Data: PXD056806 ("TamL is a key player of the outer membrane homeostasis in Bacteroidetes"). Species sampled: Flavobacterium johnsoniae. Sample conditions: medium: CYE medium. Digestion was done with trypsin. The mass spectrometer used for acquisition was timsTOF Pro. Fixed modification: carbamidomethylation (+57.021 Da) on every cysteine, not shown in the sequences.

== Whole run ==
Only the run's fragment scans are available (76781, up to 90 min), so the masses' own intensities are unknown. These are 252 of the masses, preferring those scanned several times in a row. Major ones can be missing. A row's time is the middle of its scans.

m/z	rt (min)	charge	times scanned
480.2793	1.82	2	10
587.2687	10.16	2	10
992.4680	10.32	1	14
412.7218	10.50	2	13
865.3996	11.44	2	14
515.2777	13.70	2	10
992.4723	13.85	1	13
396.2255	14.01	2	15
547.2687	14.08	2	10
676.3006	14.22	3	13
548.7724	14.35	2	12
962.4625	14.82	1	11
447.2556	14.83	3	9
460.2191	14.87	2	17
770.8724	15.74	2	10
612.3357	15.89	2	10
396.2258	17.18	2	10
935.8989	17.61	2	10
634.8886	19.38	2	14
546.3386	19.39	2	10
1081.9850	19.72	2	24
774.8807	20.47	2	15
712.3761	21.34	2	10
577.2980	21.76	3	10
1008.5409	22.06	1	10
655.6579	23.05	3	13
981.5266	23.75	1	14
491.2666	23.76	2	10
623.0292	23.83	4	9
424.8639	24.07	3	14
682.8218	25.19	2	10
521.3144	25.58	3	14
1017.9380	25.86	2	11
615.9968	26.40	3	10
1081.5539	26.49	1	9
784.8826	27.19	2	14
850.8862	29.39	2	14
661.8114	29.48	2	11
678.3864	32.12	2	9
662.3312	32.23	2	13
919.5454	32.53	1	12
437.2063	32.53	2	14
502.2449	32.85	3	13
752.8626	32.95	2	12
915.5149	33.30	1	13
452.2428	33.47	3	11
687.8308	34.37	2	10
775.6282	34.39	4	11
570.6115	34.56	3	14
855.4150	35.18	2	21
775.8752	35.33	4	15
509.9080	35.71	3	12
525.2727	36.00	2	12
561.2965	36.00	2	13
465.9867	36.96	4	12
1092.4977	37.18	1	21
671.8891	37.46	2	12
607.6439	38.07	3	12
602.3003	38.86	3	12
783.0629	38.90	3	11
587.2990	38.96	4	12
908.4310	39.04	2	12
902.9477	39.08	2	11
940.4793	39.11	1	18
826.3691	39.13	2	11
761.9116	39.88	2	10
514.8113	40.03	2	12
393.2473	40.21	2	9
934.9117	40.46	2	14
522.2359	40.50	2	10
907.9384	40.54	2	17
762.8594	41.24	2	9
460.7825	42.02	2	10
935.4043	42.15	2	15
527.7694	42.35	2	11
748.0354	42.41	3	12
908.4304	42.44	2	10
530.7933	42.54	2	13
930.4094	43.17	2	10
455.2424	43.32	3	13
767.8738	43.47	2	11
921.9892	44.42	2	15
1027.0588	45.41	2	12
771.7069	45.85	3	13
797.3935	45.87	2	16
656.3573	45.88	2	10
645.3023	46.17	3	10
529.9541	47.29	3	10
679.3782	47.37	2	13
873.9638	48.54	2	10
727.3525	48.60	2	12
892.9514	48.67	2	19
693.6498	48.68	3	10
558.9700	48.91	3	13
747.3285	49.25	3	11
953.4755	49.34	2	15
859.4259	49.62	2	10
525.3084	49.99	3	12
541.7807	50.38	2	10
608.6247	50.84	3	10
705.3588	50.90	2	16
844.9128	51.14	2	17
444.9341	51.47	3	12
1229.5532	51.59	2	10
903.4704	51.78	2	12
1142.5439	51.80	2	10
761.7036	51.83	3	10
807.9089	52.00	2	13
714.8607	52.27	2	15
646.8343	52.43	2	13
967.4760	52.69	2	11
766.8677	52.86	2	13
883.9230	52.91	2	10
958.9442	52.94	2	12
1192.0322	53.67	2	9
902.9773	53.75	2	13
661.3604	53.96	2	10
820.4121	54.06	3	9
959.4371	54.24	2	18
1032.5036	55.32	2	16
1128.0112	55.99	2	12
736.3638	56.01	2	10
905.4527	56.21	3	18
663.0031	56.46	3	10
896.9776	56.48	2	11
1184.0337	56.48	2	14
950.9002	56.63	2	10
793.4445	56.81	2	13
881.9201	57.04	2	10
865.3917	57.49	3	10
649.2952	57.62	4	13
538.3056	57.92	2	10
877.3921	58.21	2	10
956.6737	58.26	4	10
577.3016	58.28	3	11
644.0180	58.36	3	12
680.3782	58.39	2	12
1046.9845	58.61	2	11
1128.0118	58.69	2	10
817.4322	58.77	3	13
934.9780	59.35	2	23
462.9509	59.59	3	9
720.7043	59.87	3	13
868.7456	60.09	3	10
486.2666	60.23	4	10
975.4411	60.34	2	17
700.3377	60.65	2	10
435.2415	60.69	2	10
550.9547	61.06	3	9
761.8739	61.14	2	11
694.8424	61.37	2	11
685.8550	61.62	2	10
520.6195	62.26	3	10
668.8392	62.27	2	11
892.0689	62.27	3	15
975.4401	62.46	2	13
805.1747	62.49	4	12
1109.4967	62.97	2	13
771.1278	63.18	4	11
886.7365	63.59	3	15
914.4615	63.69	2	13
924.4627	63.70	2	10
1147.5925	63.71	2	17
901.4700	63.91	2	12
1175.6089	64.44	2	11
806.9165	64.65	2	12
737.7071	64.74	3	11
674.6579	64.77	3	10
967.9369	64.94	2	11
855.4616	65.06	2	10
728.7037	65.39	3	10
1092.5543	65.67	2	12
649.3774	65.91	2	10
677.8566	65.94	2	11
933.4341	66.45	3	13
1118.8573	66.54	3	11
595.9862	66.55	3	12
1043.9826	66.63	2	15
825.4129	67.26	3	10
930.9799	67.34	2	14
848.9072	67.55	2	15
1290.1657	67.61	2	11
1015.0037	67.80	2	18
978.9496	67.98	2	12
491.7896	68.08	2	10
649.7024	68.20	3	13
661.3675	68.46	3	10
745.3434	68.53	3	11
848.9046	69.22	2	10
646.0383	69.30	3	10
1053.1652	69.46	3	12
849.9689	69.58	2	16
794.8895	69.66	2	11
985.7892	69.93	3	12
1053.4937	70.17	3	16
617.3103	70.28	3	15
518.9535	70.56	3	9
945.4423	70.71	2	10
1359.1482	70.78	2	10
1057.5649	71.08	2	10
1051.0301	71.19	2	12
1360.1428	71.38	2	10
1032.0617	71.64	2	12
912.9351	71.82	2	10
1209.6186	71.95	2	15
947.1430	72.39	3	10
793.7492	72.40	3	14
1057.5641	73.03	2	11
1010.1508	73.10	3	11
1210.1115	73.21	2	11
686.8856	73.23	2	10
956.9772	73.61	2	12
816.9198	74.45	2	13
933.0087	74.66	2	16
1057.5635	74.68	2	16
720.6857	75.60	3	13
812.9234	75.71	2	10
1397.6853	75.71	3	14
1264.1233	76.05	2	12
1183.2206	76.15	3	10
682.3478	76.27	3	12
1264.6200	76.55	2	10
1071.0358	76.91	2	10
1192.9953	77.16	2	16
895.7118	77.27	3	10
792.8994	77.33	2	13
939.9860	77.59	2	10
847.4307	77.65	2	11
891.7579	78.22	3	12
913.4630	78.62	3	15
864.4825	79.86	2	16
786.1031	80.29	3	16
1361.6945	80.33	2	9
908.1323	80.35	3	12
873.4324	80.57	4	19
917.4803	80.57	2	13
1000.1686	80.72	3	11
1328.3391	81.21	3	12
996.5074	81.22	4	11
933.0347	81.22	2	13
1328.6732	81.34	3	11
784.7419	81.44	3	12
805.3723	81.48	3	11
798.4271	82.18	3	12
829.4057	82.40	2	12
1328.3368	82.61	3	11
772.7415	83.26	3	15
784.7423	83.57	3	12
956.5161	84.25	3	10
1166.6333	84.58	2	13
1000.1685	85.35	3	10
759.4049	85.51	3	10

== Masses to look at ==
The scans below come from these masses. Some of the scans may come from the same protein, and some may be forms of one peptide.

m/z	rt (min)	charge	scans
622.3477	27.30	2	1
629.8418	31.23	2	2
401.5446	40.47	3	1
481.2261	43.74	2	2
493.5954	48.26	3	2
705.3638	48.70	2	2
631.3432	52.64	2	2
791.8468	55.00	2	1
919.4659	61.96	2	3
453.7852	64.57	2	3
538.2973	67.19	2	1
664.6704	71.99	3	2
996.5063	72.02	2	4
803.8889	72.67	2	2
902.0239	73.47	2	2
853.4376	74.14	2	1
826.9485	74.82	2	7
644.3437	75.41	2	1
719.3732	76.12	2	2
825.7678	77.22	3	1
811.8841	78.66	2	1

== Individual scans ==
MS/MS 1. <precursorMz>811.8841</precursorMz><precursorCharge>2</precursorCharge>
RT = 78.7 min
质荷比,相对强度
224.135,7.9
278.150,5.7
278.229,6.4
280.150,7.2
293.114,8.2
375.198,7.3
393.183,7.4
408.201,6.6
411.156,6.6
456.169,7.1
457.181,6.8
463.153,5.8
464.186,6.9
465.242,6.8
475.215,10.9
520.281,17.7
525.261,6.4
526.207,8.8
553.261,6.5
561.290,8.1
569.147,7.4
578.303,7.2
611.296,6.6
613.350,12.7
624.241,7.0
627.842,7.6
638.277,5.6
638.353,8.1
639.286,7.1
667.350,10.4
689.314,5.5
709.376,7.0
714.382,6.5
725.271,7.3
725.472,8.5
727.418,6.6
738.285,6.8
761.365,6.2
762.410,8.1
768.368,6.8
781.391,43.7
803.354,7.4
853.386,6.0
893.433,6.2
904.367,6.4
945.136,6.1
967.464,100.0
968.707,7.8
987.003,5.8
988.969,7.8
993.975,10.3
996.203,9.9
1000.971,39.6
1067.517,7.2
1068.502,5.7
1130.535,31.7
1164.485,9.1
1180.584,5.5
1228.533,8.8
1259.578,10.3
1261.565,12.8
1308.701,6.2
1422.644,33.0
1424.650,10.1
Ranking:
  SIYEYWNFIEMK - 99%
Source protein: Uncharacterized protein (Fjoh_0916, A5FLH5)
Identified fragments: y2 (278.15) | internal-YE (293.11) | b4-H2O (475.22) | y4 (520.28) | b5-H2O (638.28) | y5 (667.35) | y11++ (768.37) | y6 (781.39) | y7 (967.46) | y8 (1130.54) | y9 (1259.58) | y10 (1422.64)

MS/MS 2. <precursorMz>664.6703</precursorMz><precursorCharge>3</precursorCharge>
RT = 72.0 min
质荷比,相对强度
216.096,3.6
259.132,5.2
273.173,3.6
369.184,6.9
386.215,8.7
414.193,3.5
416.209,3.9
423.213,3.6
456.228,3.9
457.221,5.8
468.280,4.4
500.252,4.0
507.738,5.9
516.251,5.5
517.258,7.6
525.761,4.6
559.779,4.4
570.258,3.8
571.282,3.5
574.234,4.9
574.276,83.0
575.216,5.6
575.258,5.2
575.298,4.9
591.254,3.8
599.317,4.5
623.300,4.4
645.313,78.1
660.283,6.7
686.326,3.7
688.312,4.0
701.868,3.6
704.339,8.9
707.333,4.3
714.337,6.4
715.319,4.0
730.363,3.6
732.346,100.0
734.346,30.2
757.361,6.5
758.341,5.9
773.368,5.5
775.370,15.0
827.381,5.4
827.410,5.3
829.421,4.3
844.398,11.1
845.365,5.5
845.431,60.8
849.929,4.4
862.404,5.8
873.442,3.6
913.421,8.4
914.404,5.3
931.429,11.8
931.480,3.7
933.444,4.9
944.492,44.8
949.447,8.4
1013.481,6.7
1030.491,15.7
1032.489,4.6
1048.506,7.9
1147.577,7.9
Ranking:
  GFANSNLASSVVLSAGMNPR - 99%
Source protein: Uncharacterized protein (Fjoh_0504, A5FMM2)
Identified fragments: internal-SAG (216.10) | y4++ (259.13) | y3-NH3 (369.18) | y3 (386.22) | y8++ (423.21) | y4 (517.26) | y5 (574.28) | b6 (591.25) | y6 (645.31) | b7-H2O (686.33) | b7 (704.34) | y7-H2O (714.34) | y7-NH3 (715.32) | y7 (732.35) | b8-H2O (757.36) | b8-NH3 (758.34) | b8 (775.37) | y8-H2O (827.41) | b9-H2O (844.40) | y8 (845.43) | y17-H2O++ (849.93) | b9 (862.40) | b10-H2O (931.43) | y9 (944.49) | b10 (949.45) | b11-H2O (1030.49) | b11 (1048.51) | b12 (1147.58)

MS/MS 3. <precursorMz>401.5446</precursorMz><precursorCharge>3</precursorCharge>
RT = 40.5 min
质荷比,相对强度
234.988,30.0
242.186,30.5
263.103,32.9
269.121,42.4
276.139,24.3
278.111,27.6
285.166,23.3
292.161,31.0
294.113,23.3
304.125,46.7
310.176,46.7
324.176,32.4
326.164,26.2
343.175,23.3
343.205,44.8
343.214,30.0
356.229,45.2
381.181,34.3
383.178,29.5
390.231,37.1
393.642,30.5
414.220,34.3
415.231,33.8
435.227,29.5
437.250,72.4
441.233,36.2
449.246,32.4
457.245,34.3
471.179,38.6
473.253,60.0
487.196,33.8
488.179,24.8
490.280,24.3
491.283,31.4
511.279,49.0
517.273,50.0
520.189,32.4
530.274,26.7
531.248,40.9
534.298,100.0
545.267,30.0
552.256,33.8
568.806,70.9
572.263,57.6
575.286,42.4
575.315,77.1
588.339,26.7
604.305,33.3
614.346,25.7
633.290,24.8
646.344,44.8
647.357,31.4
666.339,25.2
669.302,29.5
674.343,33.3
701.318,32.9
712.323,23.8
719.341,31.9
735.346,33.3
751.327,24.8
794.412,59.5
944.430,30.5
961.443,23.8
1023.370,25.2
Ranking:
  IKNQFDFYK - 99%
Source protein: Uncharacterized protein (Fjoh_0504, A5FMM2)
Identified fragments: b2 (242.19) | y2 (310.18) | b3 (356.23) | y3 (457.25) | y8++ (545.27) | y5 (719.34) | y7 (961.44)

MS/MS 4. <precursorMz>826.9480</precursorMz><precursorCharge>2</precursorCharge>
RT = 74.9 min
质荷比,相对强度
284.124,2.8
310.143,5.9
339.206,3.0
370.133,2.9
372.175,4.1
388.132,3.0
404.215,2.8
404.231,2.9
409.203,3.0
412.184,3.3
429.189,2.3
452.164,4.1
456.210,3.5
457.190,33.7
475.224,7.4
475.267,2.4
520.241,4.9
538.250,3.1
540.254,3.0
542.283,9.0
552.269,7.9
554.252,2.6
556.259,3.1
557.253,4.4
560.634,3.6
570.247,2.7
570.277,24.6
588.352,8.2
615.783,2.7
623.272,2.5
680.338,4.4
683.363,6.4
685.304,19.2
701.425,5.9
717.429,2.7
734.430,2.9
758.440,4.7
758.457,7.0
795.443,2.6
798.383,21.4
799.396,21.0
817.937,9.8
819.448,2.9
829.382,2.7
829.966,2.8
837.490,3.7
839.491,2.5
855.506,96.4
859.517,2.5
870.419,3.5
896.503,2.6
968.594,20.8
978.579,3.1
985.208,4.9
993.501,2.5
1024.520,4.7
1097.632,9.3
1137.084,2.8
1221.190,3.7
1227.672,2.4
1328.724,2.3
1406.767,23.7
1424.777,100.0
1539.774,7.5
Ranking: not identified

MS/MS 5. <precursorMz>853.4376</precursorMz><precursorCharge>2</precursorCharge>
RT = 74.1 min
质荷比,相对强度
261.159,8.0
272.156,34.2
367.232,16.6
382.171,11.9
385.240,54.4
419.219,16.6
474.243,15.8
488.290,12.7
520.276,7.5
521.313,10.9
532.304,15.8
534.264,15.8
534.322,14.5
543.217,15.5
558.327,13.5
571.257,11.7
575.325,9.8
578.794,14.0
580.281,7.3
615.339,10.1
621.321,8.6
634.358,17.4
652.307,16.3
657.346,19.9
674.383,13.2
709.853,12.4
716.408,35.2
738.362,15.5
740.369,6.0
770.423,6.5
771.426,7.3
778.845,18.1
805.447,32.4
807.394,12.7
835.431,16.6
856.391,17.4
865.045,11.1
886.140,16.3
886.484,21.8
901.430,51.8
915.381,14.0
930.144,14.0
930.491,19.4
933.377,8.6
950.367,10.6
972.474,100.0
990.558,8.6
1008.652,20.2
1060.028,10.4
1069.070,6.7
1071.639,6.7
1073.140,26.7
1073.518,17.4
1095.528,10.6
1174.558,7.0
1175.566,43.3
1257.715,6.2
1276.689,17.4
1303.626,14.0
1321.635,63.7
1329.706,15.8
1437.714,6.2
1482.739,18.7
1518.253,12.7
Ranking:
  SAIIFTTAYDEYALK - 99%
Source protein: Two component transcriptional regulator, LytTR family (SAMN05444388_102482, A0A1M5JDD1)
Identified fragments: internal-IF (261.16) | b3 (272.16) | b4-H2O (367.23) | b4 (385.24) | b5 (532.30) | b6-H2O (615.34) | y11-H2O++ (652.31) | b7-H2O (716.41) | y6 (738.36) | b8 (805.45) | y7 (901.43) | y8 (972.47) | y9 (1073.52) | y10 (1174.56) | y11-H2O (1303.63) | y11 (1321.64)

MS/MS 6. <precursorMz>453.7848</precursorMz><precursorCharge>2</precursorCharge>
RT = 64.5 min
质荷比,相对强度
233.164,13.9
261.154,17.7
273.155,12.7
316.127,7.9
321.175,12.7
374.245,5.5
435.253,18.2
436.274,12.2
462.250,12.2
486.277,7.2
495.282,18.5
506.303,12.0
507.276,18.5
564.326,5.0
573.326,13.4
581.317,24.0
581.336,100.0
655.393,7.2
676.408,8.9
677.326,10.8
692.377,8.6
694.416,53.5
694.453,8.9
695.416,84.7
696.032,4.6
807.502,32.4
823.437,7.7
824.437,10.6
Ranking:
  VILFLSSK - 99%
Source protein: Lipoprotein (SAMN05444388_102637, A0A1M5JPG0)
Identified fragments: y3 (321.18) | internal-ILF (374.25) | y5 (581.34) | y6-H2O (676.41) | y6 (694.42) | y7 (807.50)

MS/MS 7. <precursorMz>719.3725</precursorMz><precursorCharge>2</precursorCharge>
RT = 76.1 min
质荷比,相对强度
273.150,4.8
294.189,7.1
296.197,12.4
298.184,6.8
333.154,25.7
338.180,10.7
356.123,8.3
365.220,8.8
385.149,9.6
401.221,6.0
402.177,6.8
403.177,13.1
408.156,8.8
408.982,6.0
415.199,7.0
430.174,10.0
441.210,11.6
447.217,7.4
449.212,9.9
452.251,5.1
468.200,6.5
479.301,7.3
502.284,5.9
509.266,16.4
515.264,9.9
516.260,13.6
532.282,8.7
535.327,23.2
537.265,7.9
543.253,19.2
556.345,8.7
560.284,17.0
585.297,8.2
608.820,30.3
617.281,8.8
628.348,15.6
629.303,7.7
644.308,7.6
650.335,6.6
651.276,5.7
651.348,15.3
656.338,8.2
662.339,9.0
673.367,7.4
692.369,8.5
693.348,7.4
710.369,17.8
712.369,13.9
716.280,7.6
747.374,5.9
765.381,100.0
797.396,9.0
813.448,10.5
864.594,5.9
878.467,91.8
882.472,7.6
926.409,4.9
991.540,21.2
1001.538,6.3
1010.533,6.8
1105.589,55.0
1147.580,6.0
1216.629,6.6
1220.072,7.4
Ranking:
  GFQNLLDDGIAFK - 99%
Source protein: Uncharacterized protein (Fjoh_0504, A5FMM2)
Identified fragments: b3 (333.15) | y3 (365.22) | b4-NH3 (430.17) | y5 (535.33) | b5-NH3 (543.25) | b5 (560.28) | y11-NH3++ (608.82) | b6-NH3 (656.34) | b6 (673.37) | prec-H2O++ (710.37) | y7-H2O (747.37) | y7 (765.38) | y8 (878.47) | y9 (991.54) | y10 (1105.59) | y11-NH3 (1216.63)

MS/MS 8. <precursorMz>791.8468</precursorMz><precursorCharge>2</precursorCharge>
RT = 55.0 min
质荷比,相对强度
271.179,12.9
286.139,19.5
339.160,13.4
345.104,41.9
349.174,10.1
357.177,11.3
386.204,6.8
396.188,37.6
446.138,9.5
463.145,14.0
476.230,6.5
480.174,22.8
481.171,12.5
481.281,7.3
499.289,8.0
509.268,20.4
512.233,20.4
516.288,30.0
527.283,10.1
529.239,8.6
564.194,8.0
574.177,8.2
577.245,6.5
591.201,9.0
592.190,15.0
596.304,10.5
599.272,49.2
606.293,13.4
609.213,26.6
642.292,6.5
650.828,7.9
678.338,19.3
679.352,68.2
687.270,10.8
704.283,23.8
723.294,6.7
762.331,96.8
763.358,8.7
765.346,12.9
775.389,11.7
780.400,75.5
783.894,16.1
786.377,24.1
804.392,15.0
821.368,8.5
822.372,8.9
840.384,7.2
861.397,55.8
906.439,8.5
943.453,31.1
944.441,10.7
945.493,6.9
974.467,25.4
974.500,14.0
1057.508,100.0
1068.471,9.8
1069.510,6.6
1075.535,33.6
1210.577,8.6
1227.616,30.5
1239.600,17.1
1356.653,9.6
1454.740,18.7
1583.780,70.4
Ranking:
  DNDYTLVYSYSDK - 99%
Source protein: Uncharacterized protein (SAMN05444388_111106, A0A1M5TG64)
Identified fragments: b3 (345.10) | y3 (349.17) | y4 (512.23) | b5-H2O (591.20) | b5-NH3 (592.19) | y5 (599.27) | b5 (609.21) | b6-H2O (704.28) | y6 (762.33) | b7 (821.37) | b7 iso1 (822.37) | y7 (861.40) | y8 (974.47) | y9-H2O (1057.51) | y9 (1075.54)
Probable second peptide in the scan: EVGAGLNYTYNNLR (2+), giving b3 (286.14) | b4 (357.18) | y4 (516.29) | b6 (527.28) | y5 (679.35) | y6 (780.40) | b8 (804.39) | y10 (1227.62) | y13 (1454.74)

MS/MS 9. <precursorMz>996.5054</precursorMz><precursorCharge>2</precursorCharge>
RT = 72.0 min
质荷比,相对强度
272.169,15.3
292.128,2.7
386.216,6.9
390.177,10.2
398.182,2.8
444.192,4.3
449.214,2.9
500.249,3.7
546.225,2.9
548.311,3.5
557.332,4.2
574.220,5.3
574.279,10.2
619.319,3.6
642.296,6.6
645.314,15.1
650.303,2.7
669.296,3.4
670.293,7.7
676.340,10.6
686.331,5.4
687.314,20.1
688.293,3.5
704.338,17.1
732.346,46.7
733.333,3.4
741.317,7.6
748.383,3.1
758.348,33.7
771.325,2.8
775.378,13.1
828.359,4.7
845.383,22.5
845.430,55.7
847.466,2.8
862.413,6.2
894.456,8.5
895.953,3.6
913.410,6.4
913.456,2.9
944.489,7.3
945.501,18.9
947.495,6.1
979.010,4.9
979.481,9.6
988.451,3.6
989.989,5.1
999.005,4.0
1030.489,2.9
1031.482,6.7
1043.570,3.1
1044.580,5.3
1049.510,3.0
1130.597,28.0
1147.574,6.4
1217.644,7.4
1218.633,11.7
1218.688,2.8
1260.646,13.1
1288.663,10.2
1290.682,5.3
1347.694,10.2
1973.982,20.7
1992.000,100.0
The same neutral mass as scan 2, at another charge and at about the same time. Shared peaks include scan 2's b9, b12, y3, y5, y6, y7, y8 and y9.
Ranking:
  GFANSNLASSVVLSAGMNPR - 99%
Source protein: Uncharacterized protein (Fjoh_0504, A5FMM2)
Identified fragments: y2 (272.17) | y3 (386.22) | b4 (390.18) | b6-NH3 (574.22) | y5 (574.28) | y6 (645.31) | a7 (676.34) | b7-H2O (686.33) | b7-NH3 (687.31) | b7 (704.34) | y7 (732.35) | b8-NH3 (758.35) | b8 (775.38) | b9-NH3 (845.38) | y8 (845.43) | b9 (862.41) | y18++ (894.46) | y9 (944.49) | b11-H2O (1030.49) | b11-NH3 (1031.48) | y10 (1043.57) | y11 (1130.60) | b12 (1147.57) | y12 (1217.64) | b13 (1260.65) | y13 (1288.66) | b14 (1347.69) | prec (1992.00)

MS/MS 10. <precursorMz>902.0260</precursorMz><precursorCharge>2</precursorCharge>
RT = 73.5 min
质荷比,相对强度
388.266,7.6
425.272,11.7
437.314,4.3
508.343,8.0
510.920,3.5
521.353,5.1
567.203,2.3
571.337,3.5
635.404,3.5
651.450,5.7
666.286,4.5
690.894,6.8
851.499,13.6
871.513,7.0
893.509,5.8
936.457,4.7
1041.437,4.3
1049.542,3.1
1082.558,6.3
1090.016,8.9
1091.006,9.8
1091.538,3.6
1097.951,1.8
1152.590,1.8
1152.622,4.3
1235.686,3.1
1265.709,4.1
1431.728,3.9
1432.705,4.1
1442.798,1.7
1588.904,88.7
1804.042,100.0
Ranking:
  TIPLLLAENHDVVGLAK - 90%
Source protein: ATP-dependent RNA helicase DeaD (SAMN05444388_110135, A0A1M5SU20)
Identified fragments: b4 (425.27) | internal-IPLL (437.31) | b6 (651.45) | y16++ (851.50) | prec-NH3++ (893.51) | y11 (1152.59) | y12 (1265.71) | y15 (1588.90)

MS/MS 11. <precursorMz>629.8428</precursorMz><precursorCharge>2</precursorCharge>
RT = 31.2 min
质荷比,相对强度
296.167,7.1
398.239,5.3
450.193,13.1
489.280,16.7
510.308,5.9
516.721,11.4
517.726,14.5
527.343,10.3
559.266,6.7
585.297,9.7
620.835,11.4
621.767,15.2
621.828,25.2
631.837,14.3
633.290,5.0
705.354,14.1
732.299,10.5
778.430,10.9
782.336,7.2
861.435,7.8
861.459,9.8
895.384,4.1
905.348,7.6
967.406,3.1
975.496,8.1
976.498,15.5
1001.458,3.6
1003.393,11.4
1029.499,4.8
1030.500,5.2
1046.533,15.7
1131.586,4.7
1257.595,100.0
Ranking:
  VIANGVTDINSR - 90%
Source protein: Thioredoxin-related protein (SAMN05444388_11575, A0A1M5V0N9)
Identified fragments: b4 (398.24) | y4 (489.28) | prec-H2O++ (620.84) | y6 (705.35) | y8 (861.44) | y9 (975.50) | y10-NH3 (1029.50) | y10-NH3 iso1 (1030.50) | y10 (1046.53)

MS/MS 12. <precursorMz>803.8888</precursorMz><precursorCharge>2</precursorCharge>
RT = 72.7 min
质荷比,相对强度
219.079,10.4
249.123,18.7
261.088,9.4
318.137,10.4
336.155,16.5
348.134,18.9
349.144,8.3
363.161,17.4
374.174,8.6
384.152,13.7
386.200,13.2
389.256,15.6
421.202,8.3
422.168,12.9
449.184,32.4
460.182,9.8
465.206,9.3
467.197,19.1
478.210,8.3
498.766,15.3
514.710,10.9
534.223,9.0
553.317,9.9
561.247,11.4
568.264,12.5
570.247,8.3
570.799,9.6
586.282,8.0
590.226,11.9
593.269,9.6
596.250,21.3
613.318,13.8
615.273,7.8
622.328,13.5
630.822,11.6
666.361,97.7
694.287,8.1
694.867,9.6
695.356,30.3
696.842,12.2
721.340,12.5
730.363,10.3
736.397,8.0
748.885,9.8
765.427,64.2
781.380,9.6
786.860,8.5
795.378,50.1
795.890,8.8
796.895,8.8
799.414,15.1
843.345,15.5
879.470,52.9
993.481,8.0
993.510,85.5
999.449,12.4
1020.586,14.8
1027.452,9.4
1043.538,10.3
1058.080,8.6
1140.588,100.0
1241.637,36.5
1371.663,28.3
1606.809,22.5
Ranking:
  MSFTFNNVNYTLR - 99%
Source protein: Lipoprotein (SAMN05444388_102637, A0A1M5JPG0)
Identified fragments: b2 (219.08) | internal-FT (249.12) | internal-SFT (336.16) | b3-H2O (348.13) | y3 (389.26) | b4-H2O (449.18) | b4 (467.20) | y9++ (570.80) | b5-H2O (596.25) | y5 (666.36) | y6 (765.43) | prec-NH3++ (795.38) | y7 (879.47) | y8 (993.51) | y9 (1140.59) | y10 (1241.64) | y11-NH3 (1371.66)

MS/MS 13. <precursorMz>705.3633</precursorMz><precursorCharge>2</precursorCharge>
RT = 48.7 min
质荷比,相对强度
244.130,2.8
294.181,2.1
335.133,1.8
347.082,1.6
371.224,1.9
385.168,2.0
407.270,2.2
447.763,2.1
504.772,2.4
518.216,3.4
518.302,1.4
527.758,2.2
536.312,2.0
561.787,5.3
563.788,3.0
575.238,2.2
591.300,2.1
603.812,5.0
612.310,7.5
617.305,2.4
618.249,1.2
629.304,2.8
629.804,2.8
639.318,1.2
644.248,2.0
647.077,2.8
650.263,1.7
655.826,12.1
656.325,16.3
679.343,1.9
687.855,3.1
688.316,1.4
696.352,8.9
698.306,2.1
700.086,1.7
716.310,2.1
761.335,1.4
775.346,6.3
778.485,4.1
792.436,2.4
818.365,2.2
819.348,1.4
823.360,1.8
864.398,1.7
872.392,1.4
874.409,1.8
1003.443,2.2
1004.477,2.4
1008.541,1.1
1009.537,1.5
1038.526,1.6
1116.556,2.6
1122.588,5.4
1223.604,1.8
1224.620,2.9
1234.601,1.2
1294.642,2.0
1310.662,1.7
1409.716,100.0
Ranking:
  VSTDDDKIEIFK - 99%
Source protein: Lipoprotein (SAMN05444388_102637, A0A1M5JPG0)
Identified fragments: y2 (294.18) | b4-H2O (385.17) | y3 (407.27) | b5 (518.22) | y4-H2O (518.30) | y4 (536.31) | y9++ (561.79) | y10++ (612.31) | y11++ (655.83) | y11++ iso1 (656.33) | prec-H2O++ (696.35) | b7 (761.34) | b8 (874.41) | b9 (1003.44) | b10 (1116.56) | y9 (1122.59) | y10 (1223.60) | y11 (1310.66) | prec (1409.72)

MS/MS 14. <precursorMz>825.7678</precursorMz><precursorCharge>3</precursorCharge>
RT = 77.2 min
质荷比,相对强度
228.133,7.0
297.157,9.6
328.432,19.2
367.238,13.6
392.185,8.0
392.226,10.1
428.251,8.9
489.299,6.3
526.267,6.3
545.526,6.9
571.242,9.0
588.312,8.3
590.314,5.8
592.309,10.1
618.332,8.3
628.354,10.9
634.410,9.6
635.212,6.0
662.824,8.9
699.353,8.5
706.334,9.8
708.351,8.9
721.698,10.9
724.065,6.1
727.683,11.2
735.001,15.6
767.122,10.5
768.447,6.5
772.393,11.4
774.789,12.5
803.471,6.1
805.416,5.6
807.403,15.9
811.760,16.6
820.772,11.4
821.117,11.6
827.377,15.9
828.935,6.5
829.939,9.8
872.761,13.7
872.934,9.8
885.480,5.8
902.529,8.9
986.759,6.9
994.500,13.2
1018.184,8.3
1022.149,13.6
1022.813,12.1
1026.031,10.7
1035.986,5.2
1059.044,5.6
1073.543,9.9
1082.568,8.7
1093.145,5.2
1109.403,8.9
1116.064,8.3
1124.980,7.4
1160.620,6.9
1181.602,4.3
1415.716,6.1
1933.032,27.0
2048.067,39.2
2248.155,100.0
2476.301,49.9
Ranking:
  LNSIDYLLKPIDEDDLEAAVTK - 90%
Source protein: Two component transcriptional regulator, LytTR family (SAMN05444388_102482, A0A1M5JDD1)
Identified fragments: b2 (228.13) | b3-H2O (297.16) | b4 (428.25) | y5 (489.30) | y13-H2O++ (699.35) | b6 (706.33) | y13++ (708.35) | y14++ (772.39) | y15++ (828.94) | b15++ (872.93) | y16++ (885.48) | y20-NH3++ (1116.06) | y21++ (1181.60) | y13 (1415.72) | y17 (1933.03) | y18 (2048.07) | y20 (2248.16)

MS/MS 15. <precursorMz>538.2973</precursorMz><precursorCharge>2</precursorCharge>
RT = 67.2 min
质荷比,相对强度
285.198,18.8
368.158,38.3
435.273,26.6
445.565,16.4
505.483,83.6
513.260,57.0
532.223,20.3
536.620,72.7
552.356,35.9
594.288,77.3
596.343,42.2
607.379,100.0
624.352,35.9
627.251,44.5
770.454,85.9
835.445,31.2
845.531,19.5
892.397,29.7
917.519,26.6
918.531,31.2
Ranking:
  TGFYYIALK - 90%
Source protein: Acyltransferase (BKM63_18320, A0A1J7BQX4)
Identified fragments: internal-GFY (368.16) | y5 (607.38) | y6 (770.45) | y7 (917.52)

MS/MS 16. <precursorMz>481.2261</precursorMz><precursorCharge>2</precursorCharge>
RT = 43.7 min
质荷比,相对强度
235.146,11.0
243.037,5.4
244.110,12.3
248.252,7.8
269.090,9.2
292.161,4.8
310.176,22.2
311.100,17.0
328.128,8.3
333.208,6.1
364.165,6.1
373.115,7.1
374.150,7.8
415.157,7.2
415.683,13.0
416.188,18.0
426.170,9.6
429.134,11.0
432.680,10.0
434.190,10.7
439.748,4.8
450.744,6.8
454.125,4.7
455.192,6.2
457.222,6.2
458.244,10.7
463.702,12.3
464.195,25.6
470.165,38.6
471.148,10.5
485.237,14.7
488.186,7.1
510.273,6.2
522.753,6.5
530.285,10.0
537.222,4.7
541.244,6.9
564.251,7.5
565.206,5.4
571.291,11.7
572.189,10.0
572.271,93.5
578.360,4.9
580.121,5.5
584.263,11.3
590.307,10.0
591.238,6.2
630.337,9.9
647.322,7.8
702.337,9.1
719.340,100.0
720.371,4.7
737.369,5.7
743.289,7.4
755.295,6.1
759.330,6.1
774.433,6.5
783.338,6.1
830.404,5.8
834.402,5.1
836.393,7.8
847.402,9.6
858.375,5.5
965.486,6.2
Ranking:
  NQFDFYK - 95%
Source protein: Uncharacterized protein (Fjoh_0504, A5FMM2)
Identified fragments: y2 (310.18) | y6-NH3++ (415.68) | b4-NH3 (488.19) | y4 (572.27) | y5 (719.34) | y6 (847.40)

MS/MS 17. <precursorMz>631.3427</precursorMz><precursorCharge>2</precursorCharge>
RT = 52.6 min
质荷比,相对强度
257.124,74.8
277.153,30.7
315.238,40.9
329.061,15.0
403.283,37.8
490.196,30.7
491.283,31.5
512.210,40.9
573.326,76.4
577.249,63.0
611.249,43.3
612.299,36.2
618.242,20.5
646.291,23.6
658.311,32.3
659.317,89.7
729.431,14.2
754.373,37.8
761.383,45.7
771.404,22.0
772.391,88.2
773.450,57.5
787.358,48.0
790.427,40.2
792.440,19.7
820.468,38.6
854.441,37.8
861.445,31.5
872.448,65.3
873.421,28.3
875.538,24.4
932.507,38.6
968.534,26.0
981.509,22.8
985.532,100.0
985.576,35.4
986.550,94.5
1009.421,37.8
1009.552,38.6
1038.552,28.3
Ranking:
  LYLTIGNNPEK - 90%
Source protein: Lipoprotein (SAMN05444388_102637, A0A1M5JPG0)
Identified fragments: b2 (277.15) | b4 (491.28) | y6 (658.31) | y7-NH3 (754.37) | y7 (771.40) | y8-H2O (854.44) | y8 (872.45) | b9-H2O (968.53) | y9 (985.53)

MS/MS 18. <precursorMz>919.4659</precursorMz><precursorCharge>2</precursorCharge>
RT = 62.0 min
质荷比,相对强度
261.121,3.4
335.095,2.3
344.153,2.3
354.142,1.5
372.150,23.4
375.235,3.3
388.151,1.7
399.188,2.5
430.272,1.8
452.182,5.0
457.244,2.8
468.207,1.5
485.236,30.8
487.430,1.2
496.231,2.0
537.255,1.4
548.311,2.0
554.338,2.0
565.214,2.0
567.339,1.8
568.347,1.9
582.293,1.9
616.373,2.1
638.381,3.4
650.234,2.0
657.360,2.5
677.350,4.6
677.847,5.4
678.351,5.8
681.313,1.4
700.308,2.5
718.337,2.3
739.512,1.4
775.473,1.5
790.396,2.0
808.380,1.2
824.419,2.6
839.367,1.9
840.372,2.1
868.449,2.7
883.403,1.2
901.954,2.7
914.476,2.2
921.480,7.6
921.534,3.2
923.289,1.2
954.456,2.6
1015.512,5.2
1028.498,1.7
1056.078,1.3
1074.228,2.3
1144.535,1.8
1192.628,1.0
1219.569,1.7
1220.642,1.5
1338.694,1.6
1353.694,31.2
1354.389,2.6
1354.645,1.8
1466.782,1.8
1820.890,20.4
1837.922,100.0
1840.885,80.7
Ranking:
  NEQLPIEFNDAHAALR - 90%
Source protein: Uncharacterized protein (Fjoh_0504, A5FMM2)
Identified fragments: a3 (344.15) | b3-H2O (354.14) | b3 (372.15) | y4 (430.27) | a4 (457.24) | b4-NH3 (468.21) | b4 (485.24) | y5 (567.34) | b5 (582.29) | y6 (638.38) | y12++ (677.35) | y12++ iso1 (677.85) | b6-NH3 (678.35) | b7 (824.42) | b8-NH3 (954.46) | y12 (1353.69) | y13 (1466.78) | prec (1837.92)

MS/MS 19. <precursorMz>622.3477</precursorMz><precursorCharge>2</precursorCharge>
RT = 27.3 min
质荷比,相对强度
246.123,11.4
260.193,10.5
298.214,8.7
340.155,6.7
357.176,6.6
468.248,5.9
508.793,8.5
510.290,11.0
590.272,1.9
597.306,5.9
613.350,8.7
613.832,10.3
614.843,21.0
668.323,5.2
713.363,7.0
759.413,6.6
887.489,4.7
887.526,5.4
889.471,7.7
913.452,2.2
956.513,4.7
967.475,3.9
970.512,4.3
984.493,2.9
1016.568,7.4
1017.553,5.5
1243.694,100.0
Ranking:
  NIEKEEGIALK - 99%
Source protein: Thioredoxin-related protein (SAMN05444388_11575, A0A1M5V0N9)
Identified fragments: y2 (260.19) | b3-NH3 (340.16) | b3 (357.18) | b4-NH3 (468.25) | y9++ (508.79) | prec-H2O++ (613.35) | prec-NH3++ (613.83) | y7 (759.41) | y8 (887.53) | b8 (913.45) | b9-NH3 (967.48) | b9 (984.49) | y9 (1016.57)

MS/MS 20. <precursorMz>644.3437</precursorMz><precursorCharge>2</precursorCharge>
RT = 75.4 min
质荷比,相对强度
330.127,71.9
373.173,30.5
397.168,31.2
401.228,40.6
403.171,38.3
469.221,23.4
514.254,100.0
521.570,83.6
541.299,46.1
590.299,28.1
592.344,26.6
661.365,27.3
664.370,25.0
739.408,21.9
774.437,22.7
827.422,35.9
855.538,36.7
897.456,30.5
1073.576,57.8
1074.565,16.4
Ranking:
  DVDALLAELNSK - 90%
Source protein: Thioredoxin-related protein (SAMN05444388_11575, A0A1M5V0N9)
Identified fragments: b3 (330.13) | b5 (514.25) | y7 (774.44) | b8 (827.42) | y10 (1073.58)

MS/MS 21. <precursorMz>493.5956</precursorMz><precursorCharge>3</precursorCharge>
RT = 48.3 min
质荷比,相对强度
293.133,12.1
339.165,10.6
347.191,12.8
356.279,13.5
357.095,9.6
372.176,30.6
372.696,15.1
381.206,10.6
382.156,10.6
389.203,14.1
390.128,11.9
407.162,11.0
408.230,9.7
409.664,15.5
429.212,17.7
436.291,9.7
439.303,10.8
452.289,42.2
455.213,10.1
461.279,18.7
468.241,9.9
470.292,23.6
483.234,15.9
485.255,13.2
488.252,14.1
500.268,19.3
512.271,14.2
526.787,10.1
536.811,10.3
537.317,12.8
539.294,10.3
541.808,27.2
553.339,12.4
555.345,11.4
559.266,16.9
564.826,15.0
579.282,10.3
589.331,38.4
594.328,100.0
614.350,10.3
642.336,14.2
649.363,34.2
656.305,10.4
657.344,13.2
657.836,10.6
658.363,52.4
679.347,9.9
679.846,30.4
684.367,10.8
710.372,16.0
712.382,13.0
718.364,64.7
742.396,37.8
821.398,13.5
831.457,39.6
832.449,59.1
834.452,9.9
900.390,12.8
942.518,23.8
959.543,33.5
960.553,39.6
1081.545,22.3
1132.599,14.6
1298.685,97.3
Ranking:
  YQDIKLEELEAK - 99%
Source protein: Uncharacterized protein (Fjoh_0504, A5FMM2)
Identified fragments: y3 (347.19) | internal-LEE (372.18) | b6-NH3++ (372.70) | b6++ (381.21) | b3-NH3 (390.13) | b3 (407.16) | y9++ (536.81) | y9++ iso1 (537.32) | y10++ (594.33) | y11-H2O++ (649.36) | b11-H2O++ (657.84) | y11++ (658.36) | y6 (718.36) | y7 (831.46) | y8-NH3 (942.52) | y8 (959.54) | y8 iso1 (960.55) | b9 (1132.60) | y11-NH3 (1298.69)

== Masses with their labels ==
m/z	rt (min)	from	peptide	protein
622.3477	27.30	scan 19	NIEKEEGIALK	Thioredoxin-related protein (A0A1M5V0N9)
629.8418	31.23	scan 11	VIANGVTDINSR	Thioredoxin-related protein (A0A1M5V0N9)
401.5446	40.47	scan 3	IKNQFDFYK	Uncharacterized protein (A5FMM2)
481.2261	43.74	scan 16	NQFDFYK	Uncharacterized protein (A5FMM2)
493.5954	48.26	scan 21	YQDIKLEELEAK	Uncharacterized protein (A5FMM2)
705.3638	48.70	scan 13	VSTDDDKIEIFK	Lipoprotein (A0A1M5JPG0)
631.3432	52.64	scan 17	LYLTIGNNPEK	Lipoprotein (A0A1M5JPG0)
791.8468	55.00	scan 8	DNDYTLVYSYSDK	Uncharacterized protein (A0A1M5TG64)
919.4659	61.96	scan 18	NEQLPIEFNDAHAALR	Uncharacterized protein (A5FMM2)
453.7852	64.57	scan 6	VILFLSSK	Lipoprotein (A0A1M5JPG0)
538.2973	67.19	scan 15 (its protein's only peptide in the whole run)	TGFYYIALK	Acyltransferase (A0A1J7BQX4) (rests on one peptide)
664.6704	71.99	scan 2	GFANSNLASSVVLSAGMNPR	Uncharacterized protein (A5FMM2)
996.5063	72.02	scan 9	GFANSNLASSVVLSAGMNPR	Uncharacterized protein (A5FMM2)
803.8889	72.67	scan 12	MSFTFNNVNYTLR	Lipoprotein (A0A1M5JPG0)
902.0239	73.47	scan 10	TIPLLLAENHDVVGLAK	ATP-dependent RNA helicase DeaD (A0A1M5SU20)
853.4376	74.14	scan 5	SAIIFTTAYDEYALK	Two component transcriptional regulator, LytTR family (A0A1M5JDD1)
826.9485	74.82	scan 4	not assigned	-
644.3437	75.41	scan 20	DVDALLAELNSK	Thioredoxin-related protein (A0A1M5V0N9)
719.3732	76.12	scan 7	GFQNLLDDGIAFK	Uncharacterized protein (A5FMM2)
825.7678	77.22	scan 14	LNSIDYLLKPIDEDDLEAAVTK	Two component transcriptional regulator, LytTR family (A0A1M5JDD1)
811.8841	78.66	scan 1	SIYEYWNFIEMK	Uncharacterized protein (A5FLH5)

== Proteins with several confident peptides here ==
- Scans 2, 3, 7, 9, 16, 18 and 21: 6 peptides of Uncharacterized protein (Fjoh_0504, A5FMM2). These scans cover residues 118-130, 162-197, 424-435 and 580-588 of its 602 residues.
- Scans 5 and 14: 2 peptides of Two component transcriptional regulator, LytTR family (SAMN05444388_102482, A0A1M5JDD1). These scans cover residues 72-86 and 90-111 of its 255 residues.
- Scans 6, 12, 13 and 17: 4 peptides of Lipoprotein (SAMN05444388_102637, A0A1M5JPG0). These scans cover residues 150-162, 173-184, 191-201 and 243-250 of its 269 residues.
- Scans 11, 19 and 20: 3 peptides of Thioredoxin-related protein (SAMN05444388_11575, A0A1M5V0N9). These scans cover residues 82-92, 196-207 and 380-391 of its 391 residues.